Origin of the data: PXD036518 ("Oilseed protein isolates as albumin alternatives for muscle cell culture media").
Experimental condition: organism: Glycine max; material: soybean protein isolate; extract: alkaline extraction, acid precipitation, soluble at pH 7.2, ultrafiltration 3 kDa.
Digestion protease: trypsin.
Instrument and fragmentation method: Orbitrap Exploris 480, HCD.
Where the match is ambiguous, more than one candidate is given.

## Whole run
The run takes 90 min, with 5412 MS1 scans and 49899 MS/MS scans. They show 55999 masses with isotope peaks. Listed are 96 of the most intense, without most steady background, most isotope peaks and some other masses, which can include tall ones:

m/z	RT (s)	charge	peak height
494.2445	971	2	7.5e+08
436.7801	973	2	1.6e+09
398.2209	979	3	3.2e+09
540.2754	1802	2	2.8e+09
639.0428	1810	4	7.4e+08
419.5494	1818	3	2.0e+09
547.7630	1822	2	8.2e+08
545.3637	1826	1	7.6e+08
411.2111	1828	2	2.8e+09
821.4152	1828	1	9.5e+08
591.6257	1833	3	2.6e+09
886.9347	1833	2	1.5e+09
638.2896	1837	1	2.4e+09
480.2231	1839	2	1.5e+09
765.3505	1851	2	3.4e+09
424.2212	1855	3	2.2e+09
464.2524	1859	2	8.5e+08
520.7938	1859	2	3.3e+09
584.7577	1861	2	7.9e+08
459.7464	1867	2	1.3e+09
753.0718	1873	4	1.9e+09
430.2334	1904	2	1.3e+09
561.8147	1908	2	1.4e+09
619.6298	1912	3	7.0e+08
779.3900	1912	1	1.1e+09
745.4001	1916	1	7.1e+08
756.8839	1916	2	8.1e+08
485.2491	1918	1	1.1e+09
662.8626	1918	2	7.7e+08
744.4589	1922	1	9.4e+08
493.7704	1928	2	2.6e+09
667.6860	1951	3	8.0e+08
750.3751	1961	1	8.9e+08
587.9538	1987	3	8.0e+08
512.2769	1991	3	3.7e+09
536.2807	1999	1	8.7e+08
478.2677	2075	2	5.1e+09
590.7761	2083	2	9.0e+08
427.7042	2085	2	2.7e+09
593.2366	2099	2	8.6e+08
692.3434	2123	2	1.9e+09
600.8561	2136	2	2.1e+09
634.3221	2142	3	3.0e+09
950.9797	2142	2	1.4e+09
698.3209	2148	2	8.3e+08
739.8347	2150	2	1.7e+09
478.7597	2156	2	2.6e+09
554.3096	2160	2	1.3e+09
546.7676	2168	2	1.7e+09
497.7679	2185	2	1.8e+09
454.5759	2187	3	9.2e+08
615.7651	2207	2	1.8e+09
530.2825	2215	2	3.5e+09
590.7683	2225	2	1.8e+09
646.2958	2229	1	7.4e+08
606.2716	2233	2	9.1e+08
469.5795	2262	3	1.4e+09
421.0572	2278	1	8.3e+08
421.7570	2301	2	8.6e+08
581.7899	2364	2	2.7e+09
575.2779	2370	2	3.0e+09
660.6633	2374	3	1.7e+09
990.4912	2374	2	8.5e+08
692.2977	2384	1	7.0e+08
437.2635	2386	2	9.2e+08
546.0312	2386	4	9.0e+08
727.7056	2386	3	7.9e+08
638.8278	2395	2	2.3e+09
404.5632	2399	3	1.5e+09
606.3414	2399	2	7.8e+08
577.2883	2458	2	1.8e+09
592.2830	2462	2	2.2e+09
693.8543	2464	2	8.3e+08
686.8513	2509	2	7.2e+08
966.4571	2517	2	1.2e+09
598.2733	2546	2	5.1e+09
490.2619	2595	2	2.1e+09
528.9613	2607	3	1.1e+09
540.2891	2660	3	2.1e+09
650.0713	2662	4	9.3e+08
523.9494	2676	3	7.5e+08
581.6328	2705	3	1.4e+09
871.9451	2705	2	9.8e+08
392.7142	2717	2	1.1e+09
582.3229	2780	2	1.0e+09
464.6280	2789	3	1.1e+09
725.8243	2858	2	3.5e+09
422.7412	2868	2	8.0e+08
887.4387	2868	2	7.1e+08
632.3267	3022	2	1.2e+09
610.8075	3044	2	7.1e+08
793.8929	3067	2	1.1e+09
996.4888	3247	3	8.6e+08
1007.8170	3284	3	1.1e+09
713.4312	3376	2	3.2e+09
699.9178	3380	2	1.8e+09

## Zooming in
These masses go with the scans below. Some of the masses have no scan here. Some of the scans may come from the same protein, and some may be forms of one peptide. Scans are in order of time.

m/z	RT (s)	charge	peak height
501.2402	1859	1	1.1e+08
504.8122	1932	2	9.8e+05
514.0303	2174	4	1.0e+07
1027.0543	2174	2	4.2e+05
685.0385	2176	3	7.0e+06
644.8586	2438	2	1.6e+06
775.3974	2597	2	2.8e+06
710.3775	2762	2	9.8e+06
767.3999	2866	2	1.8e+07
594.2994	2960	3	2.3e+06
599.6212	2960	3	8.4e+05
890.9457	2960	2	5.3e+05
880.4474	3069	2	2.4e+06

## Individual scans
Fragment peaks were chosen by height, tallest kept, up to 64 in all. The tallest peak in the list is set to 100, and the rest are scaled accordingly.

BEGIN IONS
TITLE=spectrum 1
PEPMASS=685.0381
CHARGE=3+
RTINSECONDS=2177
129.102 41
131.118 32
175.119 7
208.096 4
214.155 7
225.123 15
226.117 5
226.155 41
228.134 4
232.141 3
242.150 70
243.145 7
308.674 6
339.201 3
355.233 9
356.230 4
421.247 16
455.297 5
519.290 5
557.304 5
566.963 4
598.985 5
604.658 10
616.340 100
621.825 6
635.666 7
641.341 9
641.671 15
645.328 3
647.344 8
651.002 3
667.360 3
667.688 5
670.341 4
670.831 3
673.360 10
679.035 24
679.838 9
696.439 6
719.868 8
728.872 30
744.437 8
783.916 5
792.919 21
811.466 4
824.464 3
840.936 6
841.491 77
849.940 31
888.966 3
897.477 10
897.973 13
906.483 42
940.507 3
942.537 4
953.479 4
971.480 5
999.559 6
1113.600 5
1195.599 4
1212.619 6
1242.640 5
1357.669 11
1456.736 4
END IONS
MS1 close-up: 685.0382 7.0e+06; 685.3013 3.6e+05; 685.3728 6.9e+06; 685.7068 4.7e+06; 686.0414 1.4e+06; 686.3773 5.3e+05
Identified fragments:
| m/z | ion |
|---|---|
| 175.119 | y1 |
| 232.141 | y2 |
| 519.290 | y5 |
| 616.340 | y6 |
| 308.674 | y6++ |
| 744.437 | y7 |
| 841.491 | y8 |
| 421.247 | y8++ |
| 942.537 | y9 |
| 999.559 | y10 |
| 1113.600 | y11 |
| 557.304 | y11++ |
| 1242.640 | y12 |
| 621.825 | y12++ |
| 1357.669 | y13 |
| 1456.736 | y14 |
| 728.872 | y14++ |
| 792.919 | y15++ |
| 849.940 | y16++ |
| 566.963 | y16+++ |
| 906.483 | y17++ |
| 604.658 | y17+++ |
| 647.344 | y18+++ |
| 242.150 | b2 |
| 355.233 | b3 |
| 696.439 | b6 |
| 811.466 | b7 |
| 940.507 | b8 |
| 1212.619 | b11 |
| 824.464 | y8-NH3 |
| 670.831 | y13-NH3++ |
| 719.868 | y14-H2O++ |
| 783.916 | y15-H2O++ |
| 840.936 | y16-H2O++ |
| 897.477 | y17-H2O++ |
| 897.973 | y17-NH3++ |
| 225.123 | b2-NH3 |
| 1195.599 | b11-NH3 |
| 214.155 | a2 |
| 679.035 | p-H2O+++ |
| 226.155 | internal PK |
| 228.134 | internal LN |
| 243.145 | internal NK |
| 356.230 | internal LNK |
| 455.297 | internal LNKV |
Ranked matches:
  LQLNKVDENGTPKPSSLGR: 0.99

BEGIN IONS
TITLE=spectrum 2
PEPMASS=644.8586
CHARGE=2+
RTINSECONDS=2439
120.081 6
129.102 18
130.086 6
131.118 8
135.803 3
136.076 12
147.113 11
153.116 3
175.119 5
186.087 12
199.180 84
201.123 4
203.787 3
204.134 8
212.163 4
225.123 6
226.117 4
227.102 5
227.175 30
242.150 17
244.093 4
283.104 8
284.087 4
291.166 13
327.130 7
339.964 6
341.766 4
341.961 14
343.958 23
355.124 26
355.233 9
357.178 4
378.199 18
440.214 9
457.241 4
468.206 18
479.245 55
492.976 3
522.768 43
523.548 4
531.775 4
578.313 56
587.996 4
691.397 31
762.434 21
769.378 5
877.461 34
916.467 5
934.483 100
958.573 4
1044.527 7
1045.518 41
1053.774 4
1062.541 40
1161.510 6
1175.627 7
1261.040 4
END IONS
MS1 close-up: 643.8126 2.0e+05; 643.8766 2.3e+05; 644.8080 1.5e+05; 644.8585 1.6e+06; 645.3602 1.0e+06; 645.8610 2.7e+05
Identified fragments:
| m/z | ion |
|---|---|
| 147.113 | y1 |
| 204.134 | y2 |
| 291.166 | y3 |
| 378.199 | y4 |
| 479.245 | y5 |
| 578.313 | y6 |
| 691.397 | y7 |
| 762.434 | y8 |
| 877.461 | y9 |
| 934.483 | y10 |
| 1062.541 | y11 |
| 531.775 | y11++ |
| 1175.627 | y12 |
| 227.175 | b2 |
| 355.233 | b3 |
| 129.102 | y1-H2O |
| 130.086 | y1-NH3 |
| 916.467 | y10-H2O |
| 1044.527 | y11-H2O |
| 1045.518 | y11-NH3 |
| 522.768 | y11-H2O++ |
| 199.180 | a2 |
| 186.087 | internal QG |
| 201.123 | internal VT |
| 242.150 | internal LQ |
| 244.093 | internal GDA |
| 357.178 | internal GDAI |
Ranked matches:
  ILQGDAIVTSSGK: 0.99

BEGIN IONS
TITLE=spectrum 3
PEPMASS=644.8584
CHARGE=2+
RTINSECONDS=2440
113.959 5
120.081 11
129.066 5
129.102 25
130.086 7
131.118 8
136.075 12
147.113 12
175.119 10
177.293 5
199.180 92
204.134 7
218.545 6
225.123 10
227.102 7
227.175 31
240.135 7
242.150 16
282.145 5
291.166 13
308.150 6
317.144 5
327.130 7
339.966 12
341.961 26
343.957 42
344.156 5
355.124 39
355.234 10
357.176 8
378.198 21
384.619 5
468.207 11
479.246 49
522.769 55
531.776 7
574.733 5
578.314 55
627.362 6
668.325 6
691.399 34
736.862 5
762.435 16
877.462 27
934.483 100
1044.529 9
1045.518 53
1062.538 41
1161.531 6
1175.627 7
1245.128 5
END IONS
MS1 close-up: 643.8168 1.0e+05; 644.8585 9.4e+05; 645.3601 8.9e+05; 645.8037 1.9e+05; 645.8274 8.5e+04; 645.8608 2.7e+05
The same precursor as scan 2 and at about the same time. Recurring here: scan 2's y6, y7, y8, y9, y10, y11, y11++ and y12.
Identified fragments:
| m/z | ion |
|---|---|
| 147.113 | y1 |
| 204.134 | y2 |
| 291.166 | y3 |
| 378.198 | y4 |
| 479.246 | y5 |
| 578.314 | y6 |
| 691.399 | y7 |
| 762.435 | y8 |
| 877.462 | y9 |
| 934.483 | y10 |
| 1062.538 | y11 |
| 531.776 | y11++ |
| 1175.627 | y12 |
| 227.175 | b2 |
| 355.234 | b3 |
| 129.102 | y1-H2O |
| 130.086 | y1-NH3 |
| 1044.529 | y11-H2O |
| 1045.518 | y11-NH3 |
| 522.769 | y11-H2O++ |
| 199.180 | a2 |
| 242.150 | internal LQ |
| 357.176 | internal GDAI |
Ranked matches:
  ILQGDAIVTSSGK: 0.99

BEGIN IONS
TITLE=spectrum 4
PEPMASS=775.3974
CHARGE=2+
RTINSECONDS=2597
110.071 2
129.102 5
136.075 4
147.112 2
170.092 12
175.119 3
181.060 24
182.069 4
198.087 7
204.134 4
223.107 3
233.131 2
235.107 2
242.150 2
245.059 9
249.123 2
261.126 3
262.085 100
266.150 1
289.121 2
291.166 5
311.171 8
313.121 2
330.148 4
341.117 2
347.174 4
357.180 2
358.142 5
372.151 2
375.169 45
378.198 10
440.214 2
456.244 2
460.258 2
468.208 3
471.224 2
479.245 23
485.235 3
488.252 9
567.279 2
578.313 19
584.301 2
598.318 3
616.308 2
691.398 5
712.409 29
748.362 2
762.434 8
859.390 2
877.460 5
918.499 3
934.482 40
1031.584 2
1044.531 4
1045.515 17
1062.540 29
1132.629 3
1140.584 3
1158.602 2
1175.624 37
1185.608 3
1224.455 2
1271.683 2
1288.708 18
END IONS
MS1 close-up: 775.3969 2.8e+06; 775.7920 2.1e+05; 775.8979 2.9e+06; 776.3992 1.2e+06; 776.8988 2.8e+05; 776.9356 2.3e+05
Compared with scan 2, the neutral mass is about 261.08 Da heavier. The peaks in common include scan 2's y5, y6, y7, y8, y9, y10, y11 and y12. Shifted by that mass: scan 2's b2 to 488.252 (b4 here), b3 to 616.308 (b5 here).
Identified fragments:
| m/z | ion |
|---|---|
| 147.112 | y1 |
| 204.134 | y2 |
| 291.166 | y3 |
| 378.198 | y4 |
| 479.245 | y5 |
| 578.313 | y6 |
| 691.398 | y7 |
| 762.434 | y8 |
| 877.460 | y9 |
| 934.482 | y10 |
| 1062.540 | y11 |
| 1175.624 | y12 |
| 1288.708 | y13 |
| 262.085 | b2 |
| 375.169 | b3 |
| 488.252 | b4 |
| 616.308 | b5 |
| 859.390 | b8 |
| 129.102 | y1-H2O |
| 1044.531 | y11-H2O |
| 1045.515 | y11-NH3 |
| 1158.602 | y12-NH3 |
| 1271.683 | y13-NH3 |
| 198.087 | b2-CH4SO |
| 245.059 | b2-NH3 |
| 311.171 | b3-CH4SO |
| 358.142 | b3-NH3 |
| 471.224 | b4-NH3 |
| 347.174 | a3 |
| 460.258 | a4 |
| 233.131 | internal M(+15.99)I-CO |
| 242.150 | internal LQ |
| 261.126 | internal M(+15.99)I |
| 372.151 | internal QGDA |
Ranked matches:
  NM(+15.99)ILQGDAIVTSSGK: 0.99

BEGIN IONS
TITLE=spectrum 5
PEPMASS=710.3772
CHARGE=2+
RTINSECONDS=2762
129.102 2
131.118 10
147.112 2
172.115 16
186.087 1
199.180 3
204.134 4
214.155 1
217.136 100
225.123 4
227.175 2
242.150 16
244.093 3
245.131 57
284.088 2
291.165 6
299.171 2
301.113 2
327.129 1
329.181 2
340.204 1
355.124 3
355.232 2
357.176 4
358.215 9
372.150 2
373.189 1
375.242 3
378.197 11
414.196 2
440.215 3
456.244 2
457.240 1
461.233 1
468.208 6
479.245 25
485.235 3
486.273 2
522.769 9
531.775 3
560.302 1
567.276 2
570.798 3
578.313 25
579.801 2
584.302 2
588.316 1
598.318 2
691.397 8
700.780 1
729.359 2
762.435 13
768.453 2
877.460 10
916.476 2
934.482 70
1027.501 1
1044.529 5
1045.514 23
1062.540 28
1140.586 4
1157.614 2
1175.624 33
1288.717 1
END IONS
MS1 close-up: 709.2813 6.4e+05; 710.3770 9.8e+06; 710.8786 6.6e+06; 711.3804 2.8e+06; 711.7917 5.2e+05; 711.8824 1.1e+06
Relative to scan 2, this peptide measures about 131.04 Da heavier. The peaks in common include scan 2's y6, y7, y8, y9, y10, y11, y11++ and y12. Shifted by that mass: that scan's b2 to 358.215 (b3 here), b3 to 486.273 (b4 here).
Identified fragments:
| m/z | ion |
|---|---|
| 147.112 | y1 |
| 204.134 | y2 |
| 291.165 | y3 |
| 378.197 | y4 |
| 479.245 | y5 |
| 578.313 | y6 |
| 691.397 | y7 |
| 762.435 | y8 |
| 877.460 | y9 |
| 934.482 | y10 |
| 1062.540 | y11 |
| 531.775 | y11++ |
| 1175.624 | y12 |
| 588.316 | y12++ |
| 1288.717 | y13 |
| 245.131 | b2 |
| 358.215 | b3 |
| 486.273 | b4 |
| 729.359 | b7 |
| 129.102 | y1-H2O |
| 461.233 | y5-H2O |
| 560.302 | y6-H2O |
| 916.476 | y10-H2O |
| 1044.529 | y11-H2O |
| 1045.514 | y11-NH3 |
| 522.769 | y11-H2O++ |
| 1157.614 | y12-H2O |
| 579.801 | y12-NH3++ |
| 340.204 | b3-H2O |
| 217.136 | a2 |
| 186.087 | internal QG |
| 199.180 | internal IL-CO |
| 214.155 | internal LQ-CO |
| 227.175 | internal IL |
| 242.150 | internal LQ |
| 244.093 | internal GDA |
| 299.171 | internal LQG |
| 301.113 | internal QGD |
| 355.232 | internal ILQ |
| 357.176 | internal GDAI |
| 372.150 | internal QGDA |
| 414.196 | internal LQGD |
Ranked matches:
  MILQGDAIVTSSGK: 0.99

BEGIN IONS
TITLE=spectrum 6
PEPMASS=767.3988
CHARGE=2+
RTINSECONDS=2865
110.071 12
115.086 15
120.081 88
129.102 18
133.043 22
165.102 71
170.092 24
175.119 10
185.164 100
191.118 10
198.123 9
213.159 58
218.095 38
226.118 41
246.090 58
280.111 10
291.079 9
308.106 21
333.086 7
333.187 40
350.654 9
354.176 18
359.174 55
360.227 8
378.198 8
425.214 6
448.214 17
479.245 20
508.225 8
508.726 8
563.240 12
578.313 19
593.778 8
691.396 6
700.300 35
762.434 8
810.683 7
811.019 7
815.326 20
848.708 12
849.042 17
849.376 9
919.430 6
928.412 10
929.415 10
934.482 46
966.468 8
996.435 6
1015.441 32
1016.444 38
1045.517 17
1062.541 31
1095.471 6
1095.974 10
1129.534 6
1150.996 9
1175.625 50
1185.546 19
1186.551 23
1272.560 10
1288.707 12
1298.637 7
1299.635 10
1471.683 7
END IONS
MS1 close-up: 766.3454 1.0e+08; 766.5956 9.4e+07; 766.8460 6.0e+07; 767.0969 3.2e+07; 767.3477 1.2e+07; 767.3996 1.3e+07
Compared with scan 4, this peptide measures about 16.00 Da lighter. Shared peaks include scan 4's y5, y6, y7, y8, y10, y11, y12 and y13. Shifted by that mass: that scan's b2 to 246.090, b3 to 359.174.
Identified fragments:
| m/z | ion |
|---|---|
| 378.198 | y4 |
| 479.245 | y5 |
| 578.313 | y6 |
| 691.396 | y7 |
| 762.434 | y8 |
| 934.482 | y10 |
| 1062.541 | y11 |
| 1175.625 | y12 |
| 1288.707 | y13 |
| 246.090 | b2 |
| 359.174 | b3 |
| 129.102 | y1-H2O |
| 1045.517 | y11-NH3 |
| 218.095 | a2 |
Ranked matches:
  NMILQGDAIVTSSGK: 0.99

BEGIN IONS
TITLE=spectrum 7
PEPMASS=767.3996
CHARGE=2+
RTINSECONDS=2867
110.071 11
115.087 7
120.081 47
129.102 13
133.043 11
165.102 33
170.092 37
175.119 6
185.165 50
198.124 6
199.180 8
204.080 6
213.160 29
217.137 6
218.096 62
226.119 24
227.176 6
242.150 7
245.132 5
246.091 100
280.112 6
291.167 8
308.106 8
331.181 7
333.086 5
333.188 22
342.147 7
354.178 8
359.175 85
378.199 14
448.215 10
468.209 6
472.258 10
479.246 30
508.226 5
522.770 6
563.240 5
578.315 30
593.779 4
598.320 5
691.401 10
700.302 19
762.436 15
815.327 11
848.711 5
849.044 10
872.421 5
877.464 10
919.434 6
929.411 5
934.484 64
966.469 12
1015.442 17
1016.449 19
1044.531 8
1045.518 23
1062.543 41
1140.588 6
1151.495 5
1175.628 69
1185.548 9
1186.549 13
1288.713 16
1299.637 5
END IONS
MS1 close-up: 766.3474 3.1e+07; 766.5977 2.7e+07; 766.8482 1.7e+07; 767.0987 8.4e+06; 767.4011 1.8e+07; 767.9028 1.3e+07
Same precursor as scan 6 and at about the same time. Recurring here: scan 6's y5, y6, y7, y8, y10, y11, y12 and y13.
Identified fragments:
| m/z | ion |
|---|---|
| 291.167 | y3 |
| 378.199 | y4 |
| 479.246 | y5 |
| 578.315 | y6 |
| 691.401 | y7 |
| 762.436 | y8 |
| 877.464 | y9 |
| 934.484 | y10 |
| 1062.543 | y11 |
| 1175.628 | y12 |
| 1288.713 | y13 |
| 246.091 | b2 |
| 359.175 | b3 |
| 472.258 | b4 |
| 129.102 | y1-H2O |
| 1044.531 | y11-H2O |
| 1045.518 | y11-NH3 |
| 522.770 | y11-H2O++ |
| 342.147 | b3-NH3 |
| 218.096 | a2 |
| 331.181 | a3 |
| 185.165 | internal IV-CO |
| 199.180 | internal IL-CO |
| 213.160 | internal IV |
| 217.137 | internal MI-CO |
| 227.176 | internal IL |
| 242.150 | internal LQ |
| 245.132 | internal MI |
Ranked matches:
  NMILQGDAIVTSSGK: 0.99

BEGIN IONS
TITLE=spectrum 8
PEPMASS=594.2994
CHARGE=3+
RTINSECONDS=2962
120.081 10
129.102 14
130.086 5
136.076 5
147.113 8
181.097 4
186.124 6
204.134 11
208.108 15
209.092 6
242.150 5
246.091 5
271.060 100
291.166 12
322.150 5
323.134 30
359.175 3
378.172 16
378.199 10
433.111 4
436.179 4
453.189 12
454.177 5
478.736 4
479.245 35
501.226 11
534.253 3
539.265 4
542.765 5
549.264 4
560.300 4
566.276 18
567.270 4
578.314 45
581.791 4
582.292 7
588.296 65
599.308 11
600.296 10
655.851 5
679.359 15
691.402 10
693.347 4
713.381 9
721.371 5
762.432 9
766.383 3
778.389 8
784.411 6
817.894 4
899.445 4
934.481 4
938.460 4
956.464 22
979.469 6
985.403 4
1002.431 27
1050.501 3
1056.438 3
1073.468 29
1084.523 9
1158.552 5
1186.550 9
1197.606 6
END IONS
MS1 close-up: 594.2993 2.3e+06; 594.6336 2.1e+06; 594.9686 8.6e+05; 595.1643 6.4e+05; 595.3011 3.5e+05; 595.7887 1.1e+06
Compared with scan 7, the neutral mass is about 247.09 Da heavier. The peaks in common include scan 7's y3, y4, y5, y6, y7 and y8.
Identified fragments:
| m/z | ion |
|---|---|
| 147.113 | y1 |
| 204.134 | y2 |
| 291.166 | y3 |
| 378.199 | y4 |
| 479.245 | y5 |
| 578.314 | y6 |
| 691.402 | y7 |
| 762.432 | y8 |
| 899.445 | y9 |
| 956.464 | y10 |
| 478.736 | y10++ |
| 1084.523 | y11 |
| 542.765 | y11++ |
| 1197.606 | y12 |
| 599.308 | y12++ |
| 655.851 | y13++ |
| 721.371 | y14++ |
| 778.389 | y15++ |
| 129.102 | y1-H2O |
| 130.086 | y1-NH3 |
| 186.124 | y2-H2O |
| 560.300 | y6-H2O |
| 938.460 | y10-H2O |
| 534.253 | y11-NH3++ |
| 208.108 | b2-H2O |
| 209.092 | b2-NH3 |
| 322.150 | b3-H2O |
| 323.134 | b3-NH3 |
| 453.189 | b4-H2O |
| 454.177 | b4-NH3 |
| 566.276 | b5-H2O |
| 679.359 | b6-H2O |
| 1002.431 | b9-NH3 |
| 1073.468 | b10-NH3 |
| 1186.550 | b11-NH3 |
| 588.296 | p-H2O+++ |
| 242.150 | internal LQ |
| 246.091 | internal NM |
| 359.175 | internal NMI |
| 436.179 | internal LQGD(+21.98) |
Ranked matches:
  QPNMILQGDAIVTSSGK and a sodium ion in place of a proton (+21.982 Da), position not fixed by the fragments: 0.90

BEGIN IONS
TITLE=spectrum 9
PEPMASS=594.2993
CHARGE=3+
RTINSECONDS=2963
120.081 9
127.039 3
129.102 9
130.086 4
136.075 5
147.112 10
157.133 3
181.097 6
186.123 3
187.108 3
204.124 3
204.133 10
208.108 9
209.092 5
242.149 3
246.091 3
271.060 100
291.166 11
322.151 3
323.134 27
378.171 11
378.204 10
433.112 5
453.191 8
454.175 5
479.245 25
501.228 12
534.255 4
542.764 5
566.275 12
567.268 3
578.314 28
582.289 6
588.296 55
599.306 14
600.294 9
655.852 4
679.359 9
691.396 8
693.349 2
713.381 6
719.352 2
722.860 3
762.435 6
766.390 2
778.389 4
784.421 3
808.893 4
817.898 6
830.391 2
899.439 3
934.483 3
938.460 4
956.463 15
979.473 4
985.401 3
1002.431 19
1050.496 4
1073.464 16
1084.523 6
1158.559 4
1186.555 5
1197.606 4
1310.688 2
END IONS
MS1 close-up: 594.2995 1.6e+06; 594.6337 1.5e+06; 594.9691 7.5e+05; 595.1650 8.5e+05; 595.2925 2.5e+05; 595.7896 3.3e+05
Same precursor as scan 8 and at about the same time. The peaks in common include that scan's y9, y10, y11, y11++, y12, y12++, y13++ and y15++.
Identified fragments:
| m/z | ion |
|---|---|
| 147.112 | y1 |
| 204.133 | y2 |
| 291.166 | y3 |
| 479.245 | y5 |
| 578.314 | y6 |
| 691.396 | y7 |
| 762.435 | y8 |
| 899.439 | y9 |
| 956.463 | y10 |
| 1084.523 | y11 |
| 542.764 | y11++ |
| 1197.606 | y12 |
| 599.306 | y12++ |
| 1310.688 | y13 |
| 655.852 | y13++ |
| 778.389 | y15++ |
| 129.102 | y1-H2O |
| 130.086 | y1-NH3 |
| 186.123 | y2-H2O |
| 187.108 | y2-NH3 |
| 938.460 | y10-H2O |
| 534.255 | y11-NH3++ |
| 208.108 | b2-H2O |
| 209.092 | b2-NH3 |
| 322.151 | b3-H2O |
| 323.134 | b3-NH3 |
| 453.191 | b4-H2O |
| 454.175 | b4-NH3 |
| 566.275 | b5-H2O |
| 679.359 | b6-H2O |
| 1002.431 | b9-NH3 |
| 1073.464 | b10-NH3 |
| 1186.555 | b11-NH3 |
| 588.296 | p-H2O+++ |
| 242.149 | internal LQ |
| 246.091 | internal NM |
Ranked matches:
  QPNMILQGDAIVTSSGK with a sodium ion in place of a proton (+21.982 Da); the site is not settled: 0.90

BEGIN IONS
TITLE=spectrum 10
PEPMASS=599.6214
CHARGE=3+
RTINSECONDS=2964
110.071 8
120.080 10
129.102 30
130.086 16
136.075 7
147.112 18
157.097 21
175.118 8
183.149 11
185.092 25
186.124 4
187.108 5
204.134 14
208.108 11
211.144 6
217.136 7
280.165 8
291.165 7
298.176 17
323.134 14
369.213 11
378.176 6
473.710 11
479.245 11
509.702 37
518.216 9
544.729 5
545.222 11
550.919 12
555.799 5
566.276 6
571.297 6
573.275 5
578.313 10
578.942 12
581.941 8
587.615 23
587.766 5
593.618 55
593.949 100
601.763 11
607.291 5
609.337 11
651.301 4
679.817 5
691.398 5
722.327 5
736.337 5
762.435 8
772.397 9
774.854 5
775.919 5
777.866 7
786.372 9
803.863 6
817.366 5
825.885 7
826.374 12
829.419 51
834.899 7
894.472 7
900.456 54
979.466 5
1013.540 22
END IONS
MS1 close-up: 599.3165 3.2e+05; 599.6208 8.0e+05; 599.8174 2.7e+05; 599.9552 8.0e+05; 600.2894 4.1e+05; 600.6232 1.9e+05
Compared with scan 8, the neutral mass is about 15.97 Da heavier. Recurring here: that scan's y1, y2, y3, y5, y6, y7 and y8. Shifted by that mass, divided by the ion's charge: scan 8's y12++ to 607.291, y15++ to 786.372.
Identified fragments:
| m/z | ion |
|---|---|
| 147.112 | y1 |
| 204.134 | y2 |
| 291.165 | y3 |
| 479.245 | y5 |
| 578.313 | y6 |
| 691.398 | y7 |
| 762.435 | y8 |
| 607.291 | y12++ |
| 786.372 | y15++ |
| 834.899 | y16++ |
| 129.102 | y1-H2O |
| 130.086 | y1-NH3 |
| 186.124 | y2-H2O |
| 187.108 | y2-NH3 |
| 777.866 | y15-NH3++ |
| 208.108 | b2-H2O |
| 323.134 | b3-NH3 |
| 566.276 | b5-H2O |
| 593.618 | p-H2O+++ |
| 593.949 | p-NH3+++ |
Ranked matches:
  QPNMILQGDAIVTSSGK with a calcium ion in place of two protons (+37.947 Da); the site is not settled: 0.90

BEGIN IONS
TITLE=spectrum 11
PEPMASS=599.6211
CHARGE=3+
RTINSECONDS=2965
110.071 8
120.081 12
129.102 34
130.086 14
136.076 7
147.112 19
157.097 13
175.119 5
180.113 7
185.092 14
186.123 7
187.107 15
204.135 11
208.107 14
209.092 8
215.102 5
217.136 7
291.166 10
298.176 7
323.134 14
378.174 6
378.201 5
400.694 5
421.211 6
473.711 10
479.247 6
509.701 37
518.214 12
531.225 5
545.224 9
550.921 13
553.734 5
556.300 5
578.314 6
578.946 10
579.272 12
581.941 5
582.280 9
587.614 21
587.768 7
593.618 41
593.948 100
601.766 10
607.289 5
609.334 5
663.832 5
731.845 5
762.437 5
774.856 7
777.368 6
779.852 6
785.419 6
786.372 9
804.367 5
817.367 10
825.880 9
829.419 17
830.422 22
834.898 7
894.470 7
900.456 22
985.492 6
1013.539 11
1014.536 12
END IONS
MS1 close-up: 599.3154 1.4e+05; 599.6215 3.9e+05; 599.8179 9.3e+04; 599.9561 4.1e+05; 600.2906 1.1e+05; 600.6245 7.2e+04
Same precursor as scan 10 and at about the same time. The peaks in common include that scan's y2, y3, y5, y6, y8, y12++, y15++ and y16++.
Identified fragments:
| m/z | ion |
|---|---|
| 147.112 | y1 |
| 204.135 | y2 |
| 291.166 | y3 |
| 378.201 | y4 |
| 479.247 | y5 |
| 578.314 | y6 |
| 762.437 | y8 |
| 607.289 | y12++ |
| 663.832 | y13++ |
| 786.372 | y15++ |
| 834.898 | y16++ |
| 129.102 | y1-H2O |
| 130.086 | y1-NH3 |
| 186.123 | y2-H2O |
| 187.107 | y2-NH3 |
| 777.368 | y15-H2O++ |
| 208.107 | b2-H2O |
| 209.092 | b2-NH3 |
| 323.134 | b3-NH3 |
| 593.618 | p-H2O+++ |
| 593.948 | p-NH3+++ |
Ranked matches:
  QPNMILQGDAIVTSSGK and a calcium ion in place of two protons (+37.947 Da), position not fixed by the fragments: 0.90

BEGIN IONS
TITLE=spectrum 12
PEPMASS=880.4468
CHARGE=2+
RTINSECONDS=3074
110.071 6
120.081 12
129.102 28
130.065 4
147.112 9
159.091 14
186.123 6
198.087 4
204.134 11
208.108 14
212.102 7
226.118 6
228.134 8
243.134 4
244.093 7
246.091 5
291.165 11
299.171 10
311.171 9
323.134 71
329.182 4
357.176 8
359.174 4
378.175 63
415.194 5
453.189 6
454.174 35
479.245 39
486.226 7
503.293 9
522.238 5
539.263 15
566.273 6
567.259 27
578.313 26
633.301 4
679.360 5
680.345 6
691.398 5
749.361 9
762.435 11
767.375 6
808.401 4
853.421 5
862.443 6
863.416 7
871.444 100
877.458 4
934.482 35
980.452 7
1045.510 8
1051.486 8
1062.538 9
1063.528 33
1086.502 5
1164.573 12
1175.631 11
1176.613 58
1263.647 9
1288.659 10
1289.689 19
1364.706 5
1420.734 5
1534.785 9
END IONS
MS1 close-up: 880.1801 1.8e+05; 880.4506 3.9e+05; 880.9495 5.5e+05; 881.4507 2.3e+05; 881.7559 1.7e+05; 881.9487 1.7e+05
Against scan 9, the neutral mass is about 21.00 Da lighter. Shared peaks include scan 9's y1, y2, y3, y5, y6, y7 and y8. Moved by the same mass: scan 9's y11 to 1063.528, y12 to 1176.613, y13 to 1289.689.
Identified fragments:
| m/z | ion |
|---|---|
| 147.112 | y1 |
| 204.134 | y2 |
| 291.165 | y3 |
| 479.245 | y5 |
| 578.313 | y6 |
| 691.398 | y7 |
| 762.435 | y8 |
| 877.458 | y9 |
| 934.482 | y10 |
| 1063.528 | y11 |
| 1176.613 | y12 |
| 1289.689 | y13 |
| 1420.734 | y14 |
| 1534.785 | y15 |
| 226.118 | b2 |
| 129.102 | y1-H2O |
| 186.123 | y2-H2O |
| 1045.510 | y11-H2O |
| 208.108 | b2-H2O |
| 323.134 | b3-NH3 |
| 453.189 | b4-H2O |
| 454.174 | b4-NH3 |
| 566.273 | b5-H2O |
| 567.259 | b5-NH3 |
| 679.360 | b6-H2O |
| 680.345 | b6-NH3 |
| 808.401 | b7-H2O |
| 980.452 | b9-H2O |
| 1051.486 | b10-H2O |
| 1164.573 | b11-H2O |
| 1263.647 | b12-H2O |
| 871.444 | p-H2O++ |
| 212.102 | internal PN |
| 243.134 | internal LQ(+0.98) |
| 244.093 | internal GDA |
| 246.091 | internal NM |
| 357.176 | internal GDAI |
| 359.174 | internal NMI |
Ranked matches:
  QPNMILQ(+0.98)GDAIVTSSGK: 0.99

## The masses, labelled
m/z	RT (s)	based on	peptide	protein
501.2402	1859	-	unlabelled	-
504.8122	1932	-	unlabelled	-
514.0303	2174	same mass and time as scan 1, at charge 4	LQLNKVDENGTPKPSSLGR	LE1
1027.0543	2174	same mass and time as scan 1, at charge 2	LQLNKVDENGTPKPSSLGR	LE1
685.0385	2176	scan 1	LQLNKVDENGTPKPSSLGR	LE1
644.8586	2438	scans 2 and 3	ILQGDAIVTSSGK	LE1
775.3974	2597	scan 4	NM(+15.99)ILQGDAIVTSSGK	LE1
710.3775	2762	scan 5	MILQGDAIVTSSGK	LE1
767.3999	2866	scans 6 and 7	NMILQGDAIVTSSGK	LE1
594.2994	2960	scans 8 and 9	QPNMILQGDAIVTSSGK plus a sodium ion in place of a proton (+21.982 Da), site not determined	LE1
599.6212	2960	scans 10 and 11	QPNMILQGDAIVTSSGK and a calcium ion in place of two protons (+37.947 Da), position not fixed by the fragments	LE1
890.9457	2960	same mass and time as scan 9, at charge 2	QPNMILQGDAIVTSSGK, carrying a sodium ion in place of a proton (+21.982 Da) at an undetermined site	LE1
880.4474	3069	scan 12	QPNMILQ(+0.98)GDAIVTSSGK	LE1

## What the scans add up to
- Scans 1, 2, 3, 4, 5, 6, 7, 8, 9, 10, 11 and 12: 5 peptides of Lectin (LE1, P05046). These scans cover residues 47-82 of its 285 residues.